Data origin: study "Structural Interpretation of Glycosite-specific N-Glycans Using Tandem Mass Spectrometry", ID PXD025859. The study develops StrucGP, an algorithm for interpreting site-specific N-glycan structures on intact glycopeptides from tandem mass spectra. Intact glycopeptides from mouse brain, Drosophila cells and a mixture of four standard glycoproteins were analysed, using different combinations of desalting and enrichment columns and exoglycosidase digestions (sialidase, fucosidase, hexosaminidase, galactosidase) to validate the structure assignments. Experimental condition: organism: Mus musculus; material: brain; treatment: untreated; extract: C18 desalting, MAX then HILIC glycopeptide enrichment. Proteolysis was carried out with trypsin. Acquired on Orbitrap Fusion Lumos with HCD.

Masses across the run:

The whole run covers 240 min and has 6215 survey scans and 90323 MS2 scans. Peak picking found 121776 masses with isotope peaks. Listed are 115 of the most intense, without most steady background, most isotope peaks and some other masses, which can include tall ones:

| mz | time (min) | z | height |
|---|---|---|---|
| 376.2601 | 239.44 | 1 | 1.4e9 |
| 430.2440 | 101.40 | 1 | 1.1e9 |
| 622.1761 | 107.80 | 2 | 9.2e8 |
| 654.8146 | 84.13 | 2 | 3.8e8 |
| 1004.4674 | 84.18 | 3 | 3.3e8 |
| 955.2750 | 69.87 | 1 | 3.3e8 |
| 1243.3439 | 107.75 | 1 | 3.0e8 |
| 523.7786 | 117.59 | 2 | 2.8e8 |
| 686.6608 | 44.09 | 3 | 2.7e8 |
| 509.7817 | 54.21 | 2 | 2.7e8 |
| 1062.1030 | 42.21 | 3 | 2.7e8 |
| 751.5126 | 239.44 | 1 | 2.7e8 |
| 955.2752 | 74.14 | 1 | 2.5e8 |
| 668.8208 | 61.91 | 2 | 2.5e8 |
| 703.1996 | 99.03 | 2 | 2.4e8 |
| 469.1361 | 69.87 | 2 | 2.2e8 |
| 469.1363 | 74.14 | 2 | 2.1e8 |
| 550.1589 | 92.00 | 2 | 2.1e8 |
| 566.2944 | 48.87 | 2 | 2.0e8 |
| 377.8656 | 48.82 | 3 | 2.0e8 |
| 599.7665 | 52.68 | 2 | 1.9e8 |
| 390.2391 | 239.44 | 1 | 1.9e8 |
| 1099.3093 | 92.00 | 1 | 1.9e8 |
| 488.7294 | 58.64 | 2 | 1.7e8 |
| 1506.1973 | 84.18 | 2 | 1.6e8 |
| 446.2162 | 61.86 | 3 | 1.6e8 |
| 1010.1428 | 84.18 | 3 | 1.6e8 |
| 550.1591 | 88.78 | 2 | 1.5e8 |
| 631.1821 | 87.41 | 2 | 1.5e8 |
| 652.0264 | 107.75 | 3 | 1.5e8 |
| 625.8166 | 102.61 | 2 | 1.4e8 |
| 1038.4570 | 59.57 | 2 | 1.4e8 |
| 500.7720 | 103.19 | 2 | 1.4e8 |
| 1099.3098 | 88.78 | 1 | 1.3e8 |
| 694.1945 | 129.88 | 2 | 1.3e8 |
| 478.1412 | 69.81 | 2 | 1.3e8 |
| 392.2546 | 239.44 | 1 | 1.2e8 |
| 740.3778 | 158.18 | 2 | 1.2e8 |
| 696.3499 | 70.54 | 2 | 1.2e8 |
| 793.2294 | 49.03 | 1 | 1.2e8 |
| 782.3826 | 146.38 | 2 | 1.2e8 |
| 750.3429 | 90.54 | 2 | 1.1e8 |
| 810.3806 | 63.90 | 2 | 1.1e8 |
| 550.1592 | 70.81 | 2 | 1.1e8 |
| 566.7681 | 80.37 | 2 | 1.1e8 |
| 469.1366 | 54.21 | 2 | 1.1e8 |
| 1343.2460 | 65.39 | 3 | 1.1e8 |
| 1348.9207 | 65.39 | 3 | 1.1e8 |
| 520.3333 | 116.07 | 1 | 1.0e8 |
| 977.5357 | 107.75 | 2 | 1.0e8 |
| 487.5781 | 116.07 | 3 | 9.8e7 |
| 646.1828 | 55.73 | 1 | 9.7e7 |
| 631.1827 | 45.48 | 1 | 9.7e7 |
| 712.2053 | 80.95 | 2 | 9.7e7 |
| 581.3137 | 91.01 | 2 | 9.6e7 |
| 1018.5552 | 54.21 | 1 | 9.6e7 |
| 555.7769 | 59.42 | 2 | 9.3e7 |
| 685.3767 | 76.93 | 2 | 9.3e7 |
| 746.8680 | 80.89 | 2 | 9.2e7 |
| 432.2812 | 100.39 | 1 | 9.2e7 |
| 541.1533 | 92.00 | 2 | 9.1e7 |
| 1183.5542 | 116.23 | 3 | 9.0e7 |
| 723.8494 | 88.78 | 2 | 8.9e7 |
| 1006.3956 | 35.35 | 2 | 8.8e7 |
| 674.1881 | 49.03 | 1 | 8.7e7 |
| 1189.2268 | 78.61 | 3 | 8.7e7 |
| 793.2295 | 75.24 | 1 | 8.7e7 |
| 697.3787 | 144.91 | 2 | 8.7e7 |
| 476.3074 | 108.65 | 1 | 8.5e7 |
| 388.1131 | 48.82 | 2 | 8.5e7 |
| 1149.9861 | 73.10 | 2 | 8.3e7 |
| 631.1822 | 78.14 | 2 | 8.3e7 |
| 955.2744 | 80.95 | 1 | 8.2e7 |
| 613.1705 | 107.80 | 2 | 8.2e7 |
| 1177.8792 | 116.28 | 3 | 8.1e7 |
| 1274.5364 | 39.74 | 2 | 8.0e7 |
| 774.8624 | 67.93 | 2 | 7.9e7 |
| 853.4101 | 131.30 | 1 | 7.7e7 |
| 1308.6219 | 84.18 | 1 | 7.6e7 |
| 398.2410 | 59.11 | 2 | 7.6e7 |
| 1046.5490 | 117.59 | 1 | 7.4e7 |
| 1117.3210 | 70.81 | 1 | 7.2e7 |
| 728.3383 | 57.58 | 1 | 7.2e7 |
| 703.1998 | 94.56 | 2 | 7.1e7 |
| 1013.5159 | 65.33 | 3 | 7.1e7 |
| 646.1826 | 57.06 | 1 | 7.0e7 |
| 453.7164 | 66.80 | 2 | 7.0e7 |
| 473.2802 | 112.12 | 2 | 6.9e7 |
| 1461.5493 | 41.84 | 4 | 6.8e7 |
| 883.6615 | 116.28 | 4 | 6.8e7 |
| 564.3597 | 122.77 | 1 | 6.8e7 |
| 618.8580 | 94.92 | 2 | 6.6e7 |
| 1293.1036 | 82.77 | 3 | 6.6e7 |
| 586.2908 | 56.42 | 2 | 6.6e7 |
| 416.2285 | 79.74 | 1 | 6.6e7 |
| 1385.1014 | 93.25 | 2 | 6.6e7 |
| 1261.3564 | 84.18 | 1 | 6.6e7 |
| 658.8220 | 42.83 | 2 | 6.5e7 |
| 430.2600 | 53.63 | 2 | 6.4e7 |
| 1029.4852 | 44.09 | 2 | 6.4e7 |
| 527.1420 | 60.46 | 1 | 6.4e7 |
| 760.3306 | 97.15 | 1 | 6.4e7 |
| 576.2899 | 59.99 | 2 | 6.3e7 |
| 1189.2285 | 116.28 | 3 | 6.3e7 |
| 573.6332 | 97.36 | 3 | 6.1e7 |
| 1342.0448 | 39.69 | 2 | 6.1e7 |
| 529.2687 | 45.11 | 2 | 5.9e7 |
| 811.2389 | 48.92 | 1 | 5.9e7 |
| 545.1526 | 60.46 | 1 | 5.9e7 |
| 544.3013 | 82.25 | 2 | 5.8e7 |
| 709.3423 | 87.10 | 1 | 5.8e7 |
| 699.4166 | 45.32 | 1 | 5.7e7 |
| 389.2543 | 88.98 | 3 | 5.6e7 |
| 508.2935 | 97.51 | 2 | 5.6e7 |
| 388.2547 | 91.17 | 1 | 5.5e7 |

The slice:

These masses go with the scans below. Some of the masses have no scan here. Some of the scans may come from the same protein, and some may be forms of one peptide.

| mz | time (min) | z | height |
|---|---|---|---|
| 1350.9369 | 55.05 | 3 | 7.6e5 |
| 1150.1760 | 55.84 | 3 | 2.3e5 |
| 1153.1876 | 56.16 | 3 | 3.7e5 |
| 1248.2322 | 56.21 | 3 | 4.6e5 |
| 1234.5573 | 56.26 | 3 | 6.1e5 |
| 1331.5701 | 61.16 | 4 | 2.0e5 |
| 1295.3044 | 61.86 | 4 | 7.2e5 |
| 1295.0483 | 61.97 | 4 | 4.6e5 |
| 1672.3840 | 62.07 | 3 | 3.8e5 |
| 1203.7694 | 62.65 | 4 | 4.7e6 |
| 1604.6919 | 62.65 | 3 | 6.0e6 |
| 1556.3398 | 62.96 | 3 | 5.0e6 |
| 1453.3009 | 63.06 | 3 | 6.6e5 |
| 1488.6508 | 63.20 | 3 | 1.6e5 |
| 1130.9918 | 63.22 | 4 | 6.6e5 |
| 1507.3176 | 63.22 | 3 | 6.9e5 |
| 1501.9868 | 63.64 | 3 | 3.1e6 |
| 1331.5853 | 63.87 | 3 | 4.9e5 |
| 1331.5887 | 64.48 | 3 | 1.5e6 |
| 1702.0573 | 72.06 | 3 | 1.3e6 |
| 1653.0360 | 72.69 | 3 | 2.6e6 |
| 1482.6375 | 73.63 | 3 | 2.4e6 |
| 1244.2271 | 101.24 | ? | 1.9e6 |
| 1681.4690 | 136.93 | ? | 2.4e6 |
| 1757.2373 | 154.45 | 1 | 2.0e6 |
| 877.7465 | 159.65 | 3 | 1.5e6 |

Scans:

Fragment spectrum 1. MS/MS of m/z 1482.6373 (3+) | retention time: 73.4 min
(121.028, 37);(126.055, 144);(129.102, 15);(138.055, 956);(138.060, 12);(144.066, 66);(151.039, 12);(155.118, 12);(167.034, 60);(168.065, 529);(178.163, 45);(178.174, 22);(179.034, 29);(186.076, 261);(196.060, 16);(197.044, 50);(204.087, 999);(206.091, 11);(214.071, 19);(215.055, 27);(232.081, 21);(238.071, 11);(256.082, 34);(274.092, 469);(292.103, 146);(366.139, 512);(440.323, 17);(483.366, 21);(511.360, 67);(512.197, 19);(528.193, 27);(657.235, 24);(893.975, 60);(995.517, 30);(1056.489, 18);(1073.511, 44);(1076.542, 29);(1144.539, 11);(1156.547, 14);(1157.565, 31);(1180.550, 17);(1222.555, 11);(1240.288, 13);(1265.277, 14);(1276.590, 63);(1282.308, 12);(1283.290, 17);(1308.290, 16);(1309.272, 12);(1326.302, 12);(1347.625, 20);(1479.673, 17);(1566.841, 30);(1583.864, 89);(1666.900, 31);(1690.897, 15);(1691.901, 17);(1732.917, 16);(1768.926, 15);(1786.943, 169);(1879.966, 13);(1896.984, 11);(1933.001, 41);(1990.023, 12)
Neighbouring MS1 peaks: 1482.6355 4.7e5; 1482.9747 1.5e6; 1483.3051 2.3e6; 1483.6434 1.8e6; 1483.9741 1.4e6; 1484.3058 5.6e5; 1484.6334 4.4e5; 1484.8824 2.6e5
Peak assignments: no assignments
Rank 1: not identified

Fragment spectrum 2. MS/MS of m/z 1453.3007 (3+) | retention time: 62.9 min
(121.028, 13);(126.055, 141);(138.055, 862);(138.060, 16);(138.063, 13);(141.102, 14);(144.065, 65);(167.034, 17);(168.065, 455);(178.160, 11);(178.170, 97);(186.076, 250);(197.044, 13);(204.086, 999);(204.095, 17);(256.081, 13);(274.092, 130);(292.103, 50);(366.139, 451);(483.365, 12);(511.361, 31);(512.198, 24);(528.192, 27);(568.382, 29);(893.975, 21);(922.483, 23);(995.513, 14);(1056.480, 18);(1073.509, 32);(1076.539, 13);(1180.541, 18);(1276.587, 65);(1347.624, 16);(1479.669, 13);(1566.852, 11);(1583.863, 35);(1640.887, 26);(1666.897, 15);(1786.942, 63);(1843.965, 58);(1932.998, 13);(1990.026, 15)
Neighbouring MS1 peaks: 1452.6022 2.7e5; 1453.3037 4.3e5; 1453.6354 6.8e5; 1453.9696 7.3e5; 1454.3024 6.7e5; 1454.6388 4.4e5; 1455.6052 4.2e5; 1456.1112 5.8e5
Peak assignments: no assignments
Rank 1: unassigned

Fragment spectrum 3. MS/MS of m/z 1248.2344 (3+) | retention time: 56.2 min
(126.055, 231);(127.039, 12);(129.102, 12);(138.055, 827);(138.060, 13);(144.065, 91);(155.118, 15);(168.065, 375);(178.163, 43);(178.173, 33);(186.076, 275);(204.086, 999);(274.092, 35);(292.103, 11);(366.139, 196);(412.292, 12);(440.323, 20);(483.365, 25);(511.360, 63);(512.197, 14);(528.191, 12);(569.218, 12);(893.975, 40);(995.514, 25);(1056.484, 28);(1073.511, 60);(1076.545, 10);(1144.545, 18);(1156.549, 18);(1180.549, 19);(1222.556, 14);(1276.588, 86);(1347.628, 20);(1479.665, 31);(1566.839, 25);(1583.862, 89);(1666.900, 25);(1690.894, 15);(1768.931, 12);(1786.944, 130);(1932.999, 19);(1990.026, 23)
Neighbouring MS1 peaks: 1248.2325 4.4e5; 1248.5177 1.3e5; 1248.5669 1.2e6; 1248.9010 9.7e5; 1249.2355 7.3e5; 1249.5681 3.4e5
Peak assignments: no assignments
Rank 1: unassigned

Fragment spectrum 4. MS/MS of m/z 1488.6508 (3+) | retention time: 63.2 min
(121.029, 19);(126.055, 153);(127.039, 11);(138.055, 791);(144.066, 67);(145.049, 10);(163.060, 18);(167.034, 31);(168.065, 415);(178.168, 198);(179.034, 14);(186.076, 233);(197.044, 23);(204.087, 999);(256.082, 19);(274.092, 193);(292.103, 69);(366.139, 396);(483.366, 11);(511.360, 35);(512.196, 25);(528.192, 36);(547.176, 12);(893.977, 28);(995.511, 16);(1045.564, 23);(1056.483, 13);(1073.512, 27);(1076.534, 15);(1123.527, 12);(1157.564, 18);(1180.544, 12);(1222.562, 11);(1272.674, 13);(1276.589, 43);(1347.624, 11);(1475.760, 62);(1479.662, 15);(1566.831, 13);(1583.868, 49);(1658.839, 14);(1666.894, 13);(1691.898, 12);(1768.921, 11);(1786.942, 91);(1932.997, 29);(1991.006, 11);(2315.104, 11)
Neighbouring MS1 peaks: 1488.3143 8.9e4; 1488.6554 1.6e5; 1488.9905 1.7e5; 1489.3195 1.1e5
Peak assignments: no assignments
Rank 1: no confident match

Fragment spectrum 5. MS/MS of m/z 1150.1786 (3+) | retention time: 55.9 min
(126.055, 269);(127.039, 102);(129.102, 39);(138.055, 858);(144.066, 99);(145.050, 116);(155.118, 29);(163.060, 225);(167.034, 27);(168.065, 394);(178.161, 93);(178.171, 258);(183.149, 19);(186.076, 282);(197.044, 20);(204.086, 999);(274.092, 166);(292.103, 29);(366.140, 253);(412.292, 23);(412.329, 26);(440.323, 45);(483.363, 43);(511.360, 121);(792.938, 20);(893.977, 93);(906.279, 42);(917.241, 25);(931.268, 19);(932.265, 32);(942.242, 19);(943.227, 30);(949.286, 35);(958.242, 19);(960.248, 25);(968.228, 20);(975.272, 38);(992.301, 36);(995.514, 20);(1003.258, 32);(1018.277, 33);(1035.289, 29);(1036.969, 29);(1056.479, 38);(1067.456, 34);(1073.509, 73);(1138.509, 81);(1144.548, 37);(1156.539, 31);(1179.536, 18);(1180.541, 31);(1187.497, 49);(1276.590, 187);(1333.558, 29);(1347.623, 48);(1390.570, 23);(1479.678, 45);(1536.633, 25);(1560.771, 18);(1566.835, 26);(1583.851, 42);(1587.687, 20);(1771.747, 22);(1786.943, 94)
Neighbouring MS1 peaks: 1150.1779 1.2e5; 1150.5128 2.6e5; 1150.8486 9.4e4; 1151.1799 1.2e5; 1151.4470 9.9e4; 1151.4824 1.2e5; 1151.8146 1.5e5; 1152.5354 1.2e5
Peak assignments: no assignments
Rank 1: no reliable match

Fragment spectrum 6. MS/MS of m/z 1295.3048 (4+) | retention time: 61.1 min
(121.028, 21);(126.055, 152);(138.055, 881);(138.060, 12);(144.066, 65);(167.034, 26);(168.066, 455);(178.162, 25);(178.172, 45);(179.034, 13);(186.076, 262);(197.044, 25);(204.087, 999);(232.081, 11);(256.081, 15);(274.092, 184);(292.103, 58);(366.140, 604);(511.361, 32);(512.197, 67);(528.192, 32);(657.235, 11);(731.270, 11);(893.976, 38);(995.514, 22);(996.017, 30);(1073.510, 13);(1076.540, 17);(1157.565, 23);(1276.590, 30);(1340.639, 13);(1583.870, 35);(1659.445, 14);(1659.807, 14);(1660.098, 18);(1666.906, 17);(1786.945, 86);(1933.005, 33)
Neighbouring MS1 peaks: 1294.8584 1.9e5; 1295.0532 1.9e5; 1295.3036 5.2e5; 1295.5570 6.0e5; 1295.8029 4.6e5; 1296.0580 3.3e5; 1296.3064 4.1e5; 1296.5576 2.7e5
Peak assignments: no assignments
Rank 1: unassigned

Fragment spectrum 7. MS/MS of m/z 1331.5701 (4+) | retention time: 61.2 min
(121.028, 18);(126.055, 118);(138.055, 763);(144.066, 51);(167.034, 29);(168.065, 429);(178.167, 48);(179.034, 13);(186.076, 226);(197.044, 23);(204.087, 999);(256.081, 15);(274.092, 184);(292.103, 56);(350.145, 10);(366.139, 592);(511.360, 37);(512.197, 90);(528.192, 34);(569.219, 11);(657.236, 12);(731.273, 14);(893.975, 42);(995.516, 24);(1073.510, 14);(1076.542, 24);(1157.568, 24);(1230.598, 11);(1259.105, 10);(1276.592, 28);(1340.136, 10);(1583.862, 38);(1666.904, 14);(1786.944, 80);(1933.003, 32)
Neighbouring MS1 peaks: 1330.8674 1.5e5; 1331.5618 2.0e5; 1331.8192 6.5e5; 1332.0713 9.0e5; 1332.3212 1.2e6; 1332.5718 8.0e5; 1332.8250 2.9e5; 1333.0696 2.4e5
Peak assignments: no assignments
Rank 1: no confident match

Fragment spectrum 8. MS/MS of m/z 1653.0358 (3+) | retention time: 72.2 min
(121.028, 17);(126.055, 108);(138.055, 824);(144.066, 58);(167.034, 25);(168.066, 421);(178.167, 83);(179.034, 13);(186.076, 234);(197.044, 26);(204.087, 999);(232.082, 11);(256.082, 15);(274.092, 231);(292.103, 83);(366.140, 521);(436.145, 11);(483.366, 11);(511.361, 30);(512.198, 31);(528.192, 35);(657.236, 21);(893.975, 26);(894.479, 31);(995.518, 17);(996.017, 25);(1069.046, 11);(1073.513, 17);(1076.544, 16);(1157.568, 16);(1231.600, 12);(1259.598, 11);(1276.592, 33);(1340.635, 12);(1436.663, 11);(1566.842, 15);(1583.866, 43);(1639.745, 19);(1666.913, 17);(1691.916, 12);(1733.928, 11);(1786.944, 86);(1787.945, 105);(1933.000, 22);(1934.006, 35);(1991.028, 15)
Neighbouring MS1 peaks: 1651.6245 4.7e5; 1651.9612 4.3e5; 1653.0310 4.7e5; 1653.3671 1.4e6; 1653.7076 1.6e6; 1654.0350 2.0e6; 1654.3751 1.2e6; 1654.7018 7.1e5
Peak assignments: no assignments
Rank 1: none found

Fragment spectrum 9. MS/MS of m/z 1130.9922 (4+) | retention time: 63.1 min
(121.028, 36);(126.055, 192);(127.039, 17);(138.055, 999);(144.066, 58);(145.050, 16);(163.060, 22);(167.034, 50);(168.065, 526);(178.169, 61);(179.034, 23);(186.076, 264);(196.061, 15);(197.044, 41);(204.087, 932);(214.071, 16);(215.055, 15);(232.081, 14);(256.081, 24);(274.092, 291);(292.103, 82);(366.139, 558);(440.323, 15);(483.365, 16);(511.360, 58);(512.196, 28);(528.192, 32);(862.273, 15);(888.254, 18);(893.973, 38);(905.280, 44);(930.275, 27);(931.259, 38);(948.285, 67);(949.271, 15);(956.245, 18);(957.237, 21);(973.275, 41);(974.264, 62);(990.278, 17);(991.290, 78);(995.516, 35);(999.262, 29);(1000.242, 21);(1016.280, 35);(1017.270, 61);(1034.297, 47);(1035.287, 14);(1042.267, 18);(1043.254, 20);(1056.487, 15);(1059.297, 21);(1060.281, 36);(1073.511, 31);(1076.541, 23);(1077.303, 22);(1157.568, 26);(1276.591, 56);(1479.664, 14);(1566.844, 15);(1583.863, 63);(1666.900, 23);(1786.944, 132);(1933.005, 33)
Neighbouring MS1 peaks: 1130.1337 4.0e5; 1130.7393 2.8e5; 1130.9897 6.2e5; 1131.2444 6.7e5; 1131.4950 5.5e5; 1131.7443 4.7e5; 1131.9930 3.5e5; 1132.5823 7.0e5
Peak assignments: no assignments
Rank 1: unknown

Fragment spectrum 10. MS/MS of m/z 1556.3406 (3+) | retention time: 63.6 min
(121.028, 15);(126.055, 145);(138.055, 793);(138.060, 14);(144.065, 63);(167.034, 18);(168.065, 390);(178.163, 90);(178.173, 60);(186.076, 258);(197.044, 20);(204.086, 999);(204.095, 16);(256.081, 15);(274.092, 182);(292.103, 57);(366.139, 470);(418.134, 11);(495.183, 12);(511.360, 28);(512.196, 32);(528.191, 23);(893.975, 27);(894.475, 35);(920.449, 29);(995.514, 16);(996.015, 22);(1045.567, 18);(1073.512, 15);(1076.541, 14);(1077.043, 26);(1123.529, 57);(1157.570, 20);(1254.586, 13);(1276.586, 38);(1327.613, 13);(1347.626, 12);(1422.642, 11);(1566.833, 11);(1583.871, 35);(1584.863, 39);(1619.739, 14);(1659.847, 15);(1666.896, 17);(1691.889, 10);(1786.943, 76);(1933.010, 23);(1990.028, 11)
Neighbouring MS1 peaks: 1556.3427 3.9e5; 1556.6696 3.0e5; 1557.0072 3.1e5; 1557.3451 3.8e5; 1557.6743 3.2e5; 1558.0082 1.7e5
Peak assignments: no assignments
Rank 1: no reliable match

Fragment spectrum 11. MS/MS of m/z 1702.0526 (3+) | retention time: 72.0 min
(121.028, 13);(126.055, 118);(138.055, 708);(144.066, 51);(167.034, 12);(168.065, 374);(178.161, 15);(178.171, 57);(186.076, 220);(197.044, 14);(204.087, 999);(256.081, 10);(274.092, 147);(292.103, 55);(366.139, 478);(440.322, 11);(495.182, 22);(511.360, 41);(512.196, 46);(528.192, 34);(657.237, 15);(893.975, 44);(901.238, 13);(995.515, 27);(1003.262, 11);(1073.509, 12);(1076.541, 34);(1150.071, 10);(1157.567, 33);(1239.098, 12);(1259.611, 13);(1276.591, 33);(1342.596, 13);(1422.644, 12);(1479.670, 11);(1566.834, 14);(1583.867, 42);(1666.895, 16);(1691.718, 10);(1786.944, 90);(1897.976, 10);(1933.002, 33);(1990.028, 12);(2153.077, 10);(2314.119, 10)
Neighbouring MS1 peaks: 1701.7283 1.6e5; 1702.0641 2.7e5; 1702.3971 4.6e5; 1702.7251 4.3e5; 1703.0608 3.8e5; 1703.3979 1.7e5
Peak assignments: no assignments
Rank 1: unknown

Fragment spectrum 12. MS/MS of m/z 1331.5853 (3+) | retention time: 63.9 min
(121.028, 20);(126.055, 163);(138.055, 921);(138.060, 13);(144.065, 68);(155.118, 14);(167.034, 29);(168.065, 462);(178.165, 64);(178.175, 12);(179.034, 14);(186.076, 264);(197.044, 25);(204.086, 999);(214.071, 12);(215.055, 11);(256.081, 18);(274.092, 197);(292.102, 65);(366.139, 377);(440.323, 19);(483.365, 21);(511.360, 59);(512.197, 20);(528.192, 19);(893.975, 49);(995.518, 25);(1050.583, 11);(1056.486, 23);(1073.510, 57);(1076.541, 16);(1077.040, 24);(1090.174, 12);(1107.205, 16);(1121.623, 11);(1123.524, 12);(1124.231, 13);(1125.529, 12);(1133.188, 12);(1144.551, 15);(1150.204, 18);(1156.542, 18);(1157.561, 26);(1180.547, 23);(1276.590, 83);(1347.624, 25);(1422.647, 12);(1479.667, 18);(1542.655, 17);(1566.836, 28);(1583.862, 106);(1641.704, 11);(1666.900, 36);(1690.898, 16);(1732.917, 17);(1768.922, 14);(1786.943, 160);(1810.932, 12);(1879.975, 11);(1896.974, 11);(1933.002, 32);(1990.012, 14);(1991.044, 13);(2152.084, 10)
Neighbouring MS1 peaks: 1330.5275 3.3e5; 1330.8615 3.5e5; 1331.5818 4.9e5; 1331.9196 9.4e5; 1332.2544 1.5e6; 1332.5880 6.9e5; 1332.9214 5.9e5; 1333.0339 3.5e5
Peak assignments: 138.055 (HexNAc fragment oxonium); 144.065 (HexNAc fragment oxonium); 168.065 (HexNAc-2H2O oxonium); 186.076 (HexNAc-H2O oxonium); 204.086 (HexNAc oxonium); 274.092 (NeuAc-H2O oxonium); 292.102 (NeuAc oxonium); 366.139 (HexHexNAc oxonium); 440.323 (b4); 483.365 (a5); 511.360 (b5); 512.197 (HexHexNAcFuc oxonium); 528.192 (Hex2HexNAc oxonium); 893.975 (Y1++); 995.518 (Y2++); 1050.583 (b10); 1056.486 (y10-NH3); 1073.510 (y10); 1076.541 (Y3++); 1077.040 (Y3++ 13C); 1121.623 (b11); 1144.551 (y11); 1157.561 (Y4++); 1583.862 (Y0); 1786.943 (Y1); 1933.002 (Y1+Fuc); 1990.012 (Y2); 2152.084 (Y3)
Rank 1: KVLVAPPSEEANTTK carrying about 2409 Da of N-glycan of unsettled composition
Match confidence: very likely, 90%
Next best: none found

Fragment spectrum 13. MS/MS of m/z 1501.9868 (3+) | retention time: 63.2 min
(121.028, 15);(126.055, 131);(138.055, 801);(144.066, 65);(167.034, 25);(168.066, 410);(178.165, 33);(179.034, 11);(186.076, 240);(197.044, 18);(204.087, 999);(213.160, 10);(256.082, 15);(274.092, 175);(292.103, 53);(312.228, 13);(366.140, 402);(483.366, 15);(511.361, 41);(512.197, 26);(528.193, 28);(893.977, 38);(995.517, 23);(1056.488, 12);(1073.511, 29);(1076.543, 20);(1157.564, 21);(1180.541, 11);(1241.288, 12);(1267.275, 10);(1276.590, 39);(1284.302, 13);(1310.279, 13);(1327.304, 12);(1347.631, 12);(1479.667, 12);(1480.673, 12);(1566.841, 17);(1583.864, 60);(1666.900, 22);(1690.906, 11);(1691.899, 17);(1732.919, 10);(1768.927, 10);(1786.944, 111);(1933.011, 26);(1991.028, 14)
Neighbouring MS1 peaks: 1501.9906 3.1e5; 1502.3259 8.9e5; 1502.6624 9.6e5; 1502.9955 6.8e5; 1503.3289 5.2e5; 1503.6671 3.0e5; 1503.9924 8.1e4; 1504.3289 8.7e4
Peak assignments: no assignments
Rank 1: unknown

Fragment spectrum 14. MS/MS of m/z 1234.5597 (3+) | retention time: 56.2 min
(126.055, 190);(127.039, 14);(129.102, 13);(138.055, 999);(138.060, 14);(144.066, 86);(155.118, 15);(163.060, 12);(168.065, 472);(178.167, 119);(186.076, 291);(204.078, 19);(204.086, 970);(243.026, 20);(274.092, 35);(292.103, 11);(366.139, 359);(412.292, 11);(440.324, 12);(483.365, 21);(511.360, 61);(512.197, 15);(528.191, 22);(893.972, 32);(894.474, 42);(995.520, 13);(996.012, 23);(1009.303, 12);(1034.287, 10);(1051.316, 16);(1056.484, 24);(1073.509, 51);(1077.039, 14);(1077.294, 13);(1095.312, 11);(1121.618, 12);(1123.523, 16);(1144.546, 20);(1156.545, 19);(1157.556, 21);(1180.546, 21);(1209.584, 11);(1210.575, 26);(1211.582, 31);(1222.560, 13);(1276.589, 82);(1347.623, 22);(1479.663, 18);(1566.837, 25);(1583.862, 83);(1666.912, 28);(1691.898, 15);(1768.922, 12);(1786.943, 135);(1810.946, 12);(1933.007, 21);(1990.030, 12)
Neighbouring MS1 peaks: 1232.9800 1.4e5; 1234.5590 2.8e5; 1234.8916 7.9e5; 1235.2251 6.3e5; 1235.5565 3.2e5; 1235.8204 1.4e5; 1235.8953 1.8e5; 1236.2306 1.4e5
Peak assignments: 129.102 (y1-H2O); 138.055 (HexNAc fragment oxonium); 144.066 (HexNAc fragment oxonium); 168.065 (HexNAc-2H2O oxonium); 186.076 (HexNAc-H2O oxonium); 204.086 (HexNAc oxonium); 366.139 (HexHexNAc oxonium); 440.324 (b4); 483.365 (a5); 511.360 (b5); 512.197 (HexHexNAcFuc oxonium); 528.191 (Hex2HexNAc oxonium); 893.972 (Y1++); 894.474 (Y1++ 13C); 995.520 (Y2++); 1056.484 (y10-NH3); 1073.509 (y10); 1121.618 (b11); 1144.546 (y11); 1157.556 (Y4++); 1583.862 (Y0); 1786.943 (Y1); 1933.007 (Y1+Fuc); 1990.030 (Y2)
Rank 1: KVLVAPPSEEANTTK plus an N-glycan near 2118 Da; its composition is open
Match confidence: very likely, 90%
Next best: none found

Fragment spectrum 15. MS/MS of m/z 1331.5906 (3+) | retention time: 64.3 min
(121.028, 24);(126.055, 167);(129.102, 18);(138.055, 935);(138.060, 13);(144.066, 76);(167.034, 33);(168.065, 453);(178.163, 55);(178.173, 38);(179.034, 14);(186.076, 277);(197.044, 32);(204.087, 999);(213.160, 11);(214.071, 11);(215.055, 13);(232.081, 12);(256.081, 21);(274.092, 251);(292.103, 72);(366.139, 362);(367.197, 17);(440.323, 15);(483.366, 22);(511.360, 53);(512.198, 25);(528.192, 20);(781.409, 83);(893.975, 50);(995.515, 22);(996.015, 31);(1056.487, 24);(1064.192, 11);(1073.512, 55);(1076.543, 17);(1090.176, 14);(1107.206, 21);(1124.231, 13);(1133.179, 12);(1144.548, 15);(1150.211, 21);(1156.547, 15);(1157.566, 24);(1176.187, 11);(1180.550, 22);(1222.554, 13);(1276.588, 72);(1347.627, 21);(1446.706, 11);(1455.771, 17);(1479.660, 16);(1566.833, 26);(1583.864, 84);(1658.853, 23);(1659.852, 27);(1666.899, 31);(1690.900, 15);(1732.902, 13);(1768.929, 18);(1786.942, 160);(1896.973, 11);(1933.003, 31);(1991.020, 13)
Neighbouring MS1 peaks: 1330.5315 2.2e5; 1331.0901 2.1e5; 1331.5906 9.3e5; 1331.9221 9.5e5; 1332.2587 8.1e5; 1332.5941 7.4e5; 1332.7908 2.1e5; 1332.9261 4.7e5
Peak assignments: 129.102 (y1-H2O); 138.055 (HexNAc fragment oxonium); 144.066 (HexNAc fragment oxonium); 168.065 (HexNAc-2H2O oxonium); 186.076 (HexNAc-H2O oxonium); 204.087 (HexNAc oxonium); 213.160 (int(VL)); 274.092 (NeuAc-H2O oxonium); 292.103 (NeuAc oxonium); 366.139 (HexHexNAc oxonium); 440.323 (b4); 483.366 (a5); 511.360 (b5); 512.198 (HexHexNAcFuc oxonium); 528.192 (Hex2HexNAc oxonium); 893.975 (Y1++); 995.515 (Y2++); 996.015 (Y2++ 13C); 1056.487 (y10-NH3); 1073.512 (y10); 1076.543 (Y3++); 1144.548 (y11); 1157.566 (Y4++); 1455.771 (y14); 1583.864 (Y0); 1786.942 (Y1); 1933.003 (Y1+Fuc)
Rank 1: KVLVAPPSEEANTTK carrying about 2409 Da of N-glycan of unsettled composition
Match confidence: very likely, 90%
Next best: none found

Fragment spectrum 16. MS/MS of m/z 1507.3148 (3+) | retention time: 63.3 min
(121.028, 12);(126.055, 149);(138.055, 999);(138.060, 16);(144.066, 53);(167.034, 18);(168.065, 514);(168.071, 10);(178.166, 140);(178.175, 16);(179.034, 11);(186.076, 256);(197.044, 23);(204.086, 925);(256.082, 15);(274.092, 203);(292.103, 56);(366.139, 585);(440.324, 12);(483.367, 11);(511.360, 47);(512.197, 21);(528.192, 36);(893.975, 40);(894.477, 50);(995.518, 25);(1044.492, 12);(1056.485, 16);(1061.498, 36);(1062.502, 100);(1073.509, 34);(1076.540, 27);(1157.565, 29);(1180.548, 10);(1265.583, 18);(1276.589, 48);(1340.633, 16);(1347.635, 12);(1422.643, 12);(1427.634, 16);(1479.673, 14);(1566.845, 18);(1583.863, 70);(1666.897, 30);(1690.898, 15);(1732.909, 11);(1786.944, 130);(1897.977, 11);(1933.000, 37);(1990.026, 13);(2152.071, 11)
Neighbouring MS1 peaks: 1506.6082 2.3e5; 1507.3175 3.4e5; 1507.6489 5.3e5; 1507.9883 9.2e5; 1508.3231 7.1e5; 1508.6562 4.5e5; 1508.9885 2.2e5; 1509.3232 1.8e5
Peak assignments: no assignments
Rank 1: no peptide assigned

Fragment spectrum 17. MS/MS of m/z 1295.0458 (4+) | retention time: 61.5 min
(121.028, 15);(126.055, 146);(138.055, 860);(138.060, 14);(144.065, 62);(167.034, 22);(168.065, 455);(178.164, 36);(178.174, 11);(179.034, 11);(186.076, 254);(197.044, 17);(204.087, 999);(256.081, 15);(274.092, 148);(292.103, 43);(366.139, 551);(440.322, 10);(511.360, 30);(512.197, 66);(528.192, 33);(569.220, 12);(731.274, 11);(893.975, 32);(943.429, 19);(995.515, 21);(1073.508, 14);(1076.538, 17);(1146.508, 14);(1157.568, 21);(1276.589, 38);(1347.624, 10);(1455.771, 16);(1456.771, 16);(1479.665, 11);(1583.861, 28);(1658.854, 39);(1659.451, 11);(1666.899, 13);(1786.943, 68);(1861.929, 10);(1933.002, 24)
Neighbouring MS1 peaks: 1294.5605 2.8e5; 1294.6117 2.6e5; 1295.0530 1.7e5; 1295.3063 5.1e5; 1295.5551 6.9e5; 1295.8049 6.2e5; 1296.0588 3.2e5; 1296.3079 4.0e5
Peak assignments: 138.055 (HexNAc fragment oxonium); 144.065 (HexNAc fragment oxonium); 168.065 (HexNAc-2H2O oxonium); 186.076 (HexNAc-H2O oxonium); 204.087 (HexNAc oxonium); 274.092 (NeuAc-H2O oxonium); 292.103 (NeuAc oxonium); 366.139 (HexHexNAc oxonium); 440.322 (b4); 511.360 (b5); 512.197 (HexHexNAcFuc oxonium); 528.192 (Hex2HexNAc oxonium); 893.975 (Y1++); 995.515 (Y2++); 1073.508 (y10); 1076.538 (Y3++); 1157.568 (Y4++); 1455.771 (y14); 1456.771 (y14 13C); 1583.861 (Y0); 1786.943 (Y1); 1933.002 (Y1+Fuc)
Rank 1: KVLVAPPSEEANTTK, glycosylated (about 3592 Da of glycan, composition uncertain), taking the precursor as the M+1 isotope peak
Match confidence: very likely, 90%
Next best: none found

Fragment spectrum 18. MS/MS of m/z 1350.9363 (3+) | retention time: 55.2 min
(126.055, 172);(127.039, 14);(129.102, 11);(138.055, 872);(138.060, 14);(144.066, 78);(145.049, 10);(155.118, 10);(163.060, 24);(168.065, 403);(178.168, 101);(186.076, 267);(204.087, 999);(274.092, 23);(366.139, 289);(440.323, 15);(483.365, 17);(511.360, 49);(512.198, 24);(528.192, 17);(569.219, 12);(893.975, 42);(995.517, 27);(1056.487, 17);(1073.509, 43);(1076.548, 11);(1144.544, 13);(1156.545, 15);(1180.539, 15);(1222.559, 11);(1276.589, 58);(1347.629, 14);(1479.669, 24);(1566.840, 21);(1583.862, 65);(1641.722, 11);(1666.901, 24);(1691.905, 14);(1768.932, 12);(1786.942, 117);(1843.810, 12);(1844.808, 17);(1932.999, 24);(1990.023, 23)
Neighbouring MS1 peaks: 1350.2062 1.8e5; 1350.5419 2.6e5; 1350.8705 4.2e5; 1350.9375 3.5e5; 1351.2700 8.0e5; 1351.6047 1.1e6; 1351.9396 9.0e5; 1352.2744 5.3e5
Peak assignments: no assignments
Rank 1: no reliable match

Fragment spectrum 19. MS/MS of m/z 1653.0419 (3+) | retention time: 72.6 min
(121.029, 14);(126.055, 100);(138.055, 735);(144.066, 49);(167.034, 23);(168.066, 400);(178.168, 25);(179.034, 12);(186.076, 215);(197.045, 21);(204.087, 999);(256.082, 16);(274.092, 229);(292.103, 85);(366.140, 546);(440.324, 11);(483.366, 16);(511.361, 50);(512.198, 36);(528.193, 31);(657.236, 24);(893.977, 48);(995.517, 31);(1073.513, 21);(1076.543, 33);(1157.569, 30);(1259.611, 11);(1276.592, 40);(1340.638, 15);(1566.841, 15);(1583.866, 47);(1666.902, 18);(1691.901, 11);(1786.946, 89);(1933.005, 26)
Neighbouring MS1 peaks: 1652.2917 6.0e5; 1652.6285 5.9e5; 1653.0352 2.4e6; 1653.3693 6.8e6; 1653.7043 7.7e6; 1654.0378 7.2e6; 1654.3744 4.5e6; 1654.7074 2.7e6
Peak assignments: no assignments
Rank 1: unknown

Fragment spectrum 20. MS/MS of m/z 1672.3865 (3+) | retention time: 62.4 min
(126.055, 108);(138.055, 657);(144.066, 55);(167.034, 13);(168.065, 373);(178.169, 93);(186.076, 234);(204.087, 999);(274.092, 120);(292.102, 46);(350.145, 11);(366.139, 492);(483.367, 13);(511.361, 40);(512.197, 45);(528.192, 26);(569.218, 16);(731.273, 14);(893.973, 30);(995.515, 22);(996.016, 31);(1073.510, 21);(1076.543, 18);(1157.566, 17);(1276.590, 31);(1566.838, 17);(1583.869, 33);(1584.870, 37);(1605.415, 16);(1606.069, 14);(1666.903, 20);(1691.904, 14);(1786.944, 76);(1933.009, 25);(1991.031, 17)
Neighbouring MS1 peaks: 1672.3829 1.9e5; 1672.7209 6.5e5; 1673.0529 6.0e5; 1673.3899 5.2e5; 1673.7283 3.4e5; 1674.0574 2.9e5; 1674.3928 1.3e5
Peak assignments: no assignments
Rank 1: unknown

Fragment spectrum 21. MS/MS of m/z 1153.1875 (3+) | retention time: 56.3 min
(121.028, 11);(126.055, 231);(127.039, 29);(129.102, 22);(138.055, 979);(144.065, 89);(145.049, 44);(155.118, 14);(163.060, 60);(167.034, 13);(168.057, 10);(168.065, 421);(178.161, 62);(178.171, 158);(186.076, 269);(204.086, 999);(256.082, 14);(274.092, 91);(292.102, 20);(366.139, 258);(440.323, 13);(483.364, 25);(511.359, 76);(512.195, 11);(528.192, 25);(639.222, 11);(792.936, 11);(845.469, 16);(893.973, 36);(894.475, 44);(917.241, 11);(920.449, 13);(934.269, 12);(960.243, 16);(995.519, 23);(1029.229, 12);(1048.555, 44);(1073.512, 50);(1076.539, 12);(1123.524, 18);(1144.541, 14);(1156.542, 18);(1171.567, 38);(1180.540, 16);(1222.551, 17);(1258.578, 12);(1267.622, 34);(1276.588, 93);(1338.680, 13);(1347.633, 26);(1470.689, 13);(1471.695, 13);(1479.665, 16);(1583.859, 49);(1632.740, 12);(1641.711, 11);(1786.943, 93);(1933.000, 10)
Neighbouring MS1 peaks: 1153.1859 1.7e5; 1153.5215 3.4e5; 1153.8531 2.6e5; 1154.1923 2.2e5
Peak assignments: no assignments
Rank 1: unidentified

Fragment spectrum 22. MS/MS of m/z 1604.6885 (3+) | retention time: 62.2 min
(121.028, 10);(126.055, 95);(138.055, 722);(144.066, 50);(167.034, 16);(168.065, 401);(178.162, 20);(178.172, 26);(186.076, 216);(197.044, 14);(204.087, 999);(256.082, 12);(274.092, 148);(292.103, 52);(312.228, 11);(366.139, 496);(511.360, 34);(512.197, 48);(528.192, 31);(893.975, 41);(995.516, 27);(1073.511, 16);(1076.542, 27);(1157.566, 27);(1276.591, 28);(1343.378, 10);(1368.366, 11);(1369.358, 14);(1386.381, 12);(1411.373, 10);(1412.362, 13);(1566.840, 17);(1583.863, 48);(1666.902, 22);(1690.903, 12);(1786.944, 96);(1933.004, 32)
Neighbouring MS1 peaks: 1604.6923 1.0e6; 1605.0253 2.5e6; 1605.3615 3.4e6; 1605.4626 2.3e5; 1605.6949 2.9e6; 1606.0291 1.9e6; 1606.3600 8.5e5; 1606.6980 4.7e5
Peak assignments: no assignments
Rank 1: unknown

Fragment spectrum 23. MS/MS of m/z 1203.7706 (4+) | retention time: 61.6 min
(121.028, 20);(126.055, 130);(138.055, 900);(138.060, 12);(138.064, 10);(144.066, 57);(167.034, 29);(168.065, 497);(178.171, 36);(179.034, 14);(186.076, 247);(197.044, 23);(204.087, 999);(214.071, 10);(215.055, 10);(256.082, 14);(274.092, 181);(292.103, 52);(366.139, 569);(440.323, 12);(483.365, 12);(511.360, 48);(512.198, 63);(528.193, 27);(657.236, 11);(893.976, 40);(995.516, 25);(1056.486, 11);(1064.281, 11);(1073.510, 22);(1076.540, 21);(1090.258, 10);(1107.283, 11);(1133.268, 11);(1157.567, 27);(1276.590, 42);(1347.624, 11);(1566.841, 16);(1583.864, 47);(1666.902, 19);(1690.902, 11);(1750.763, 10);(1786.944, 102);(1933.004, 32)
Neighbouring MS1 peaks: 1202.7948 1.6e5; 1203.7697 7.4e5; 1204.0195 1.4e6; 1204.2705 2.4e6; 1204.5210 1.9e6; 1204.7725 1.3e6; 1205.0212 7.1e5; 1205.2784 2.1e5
Peak assignments: no assignments
Rank 1: unknown

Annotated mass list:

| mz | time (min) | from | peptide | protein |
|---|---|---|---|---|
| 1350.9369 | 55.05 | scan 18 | unknown | - |
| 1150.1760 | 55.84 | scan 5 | unknown | - |
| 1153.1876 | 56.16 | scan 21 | unknown | - |
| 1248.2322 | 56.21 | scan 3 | unknown | - |
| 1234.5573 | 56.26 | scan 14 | KVLVAPPSEEANTTK plus an N-glycan near 2118 Da; its composition is open | Slc1a2 |
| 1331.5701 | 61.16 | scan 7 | unknown | - |
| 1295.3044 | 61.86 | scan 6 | unknown | - |
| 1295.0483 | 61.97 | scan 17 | KVLVAPPSEEANTTK with an N-glycan of about 3592 Da, composition not settled, taking the precursor as the M+1 isotope peak | Slc1a2 |
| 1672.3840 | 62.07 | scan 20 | unknown | - |
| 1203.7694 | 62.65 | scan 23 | unknown | - |
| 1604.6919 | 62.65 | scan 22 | unknown | - |
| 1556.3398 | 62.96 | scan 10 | unknown | - |
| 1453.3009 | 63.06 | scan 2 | unknown | - |
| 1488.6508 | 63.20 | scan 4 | unknown | - |
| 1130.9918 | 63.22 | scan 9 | unknown | - |
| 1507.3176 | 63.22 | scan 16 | unknown | - |
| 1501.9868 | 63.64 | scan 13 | unknown | - |
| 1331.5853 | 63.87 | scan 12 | KVLVAPPSEEANTTK carrying about 2409 Da of N-glycan of unsettled composition | Slc1a2 |
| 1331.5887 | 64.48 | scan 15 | KVLVAPPSEEANTTK, glycosylated (about 2409 Da of glycan, composition uncertain) | Slc1a2 |
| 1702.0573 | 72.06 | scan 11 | unknown | - |
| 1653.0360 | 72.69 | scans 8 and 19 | unknown | - |
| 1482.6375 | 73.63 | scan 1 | unknown | - |
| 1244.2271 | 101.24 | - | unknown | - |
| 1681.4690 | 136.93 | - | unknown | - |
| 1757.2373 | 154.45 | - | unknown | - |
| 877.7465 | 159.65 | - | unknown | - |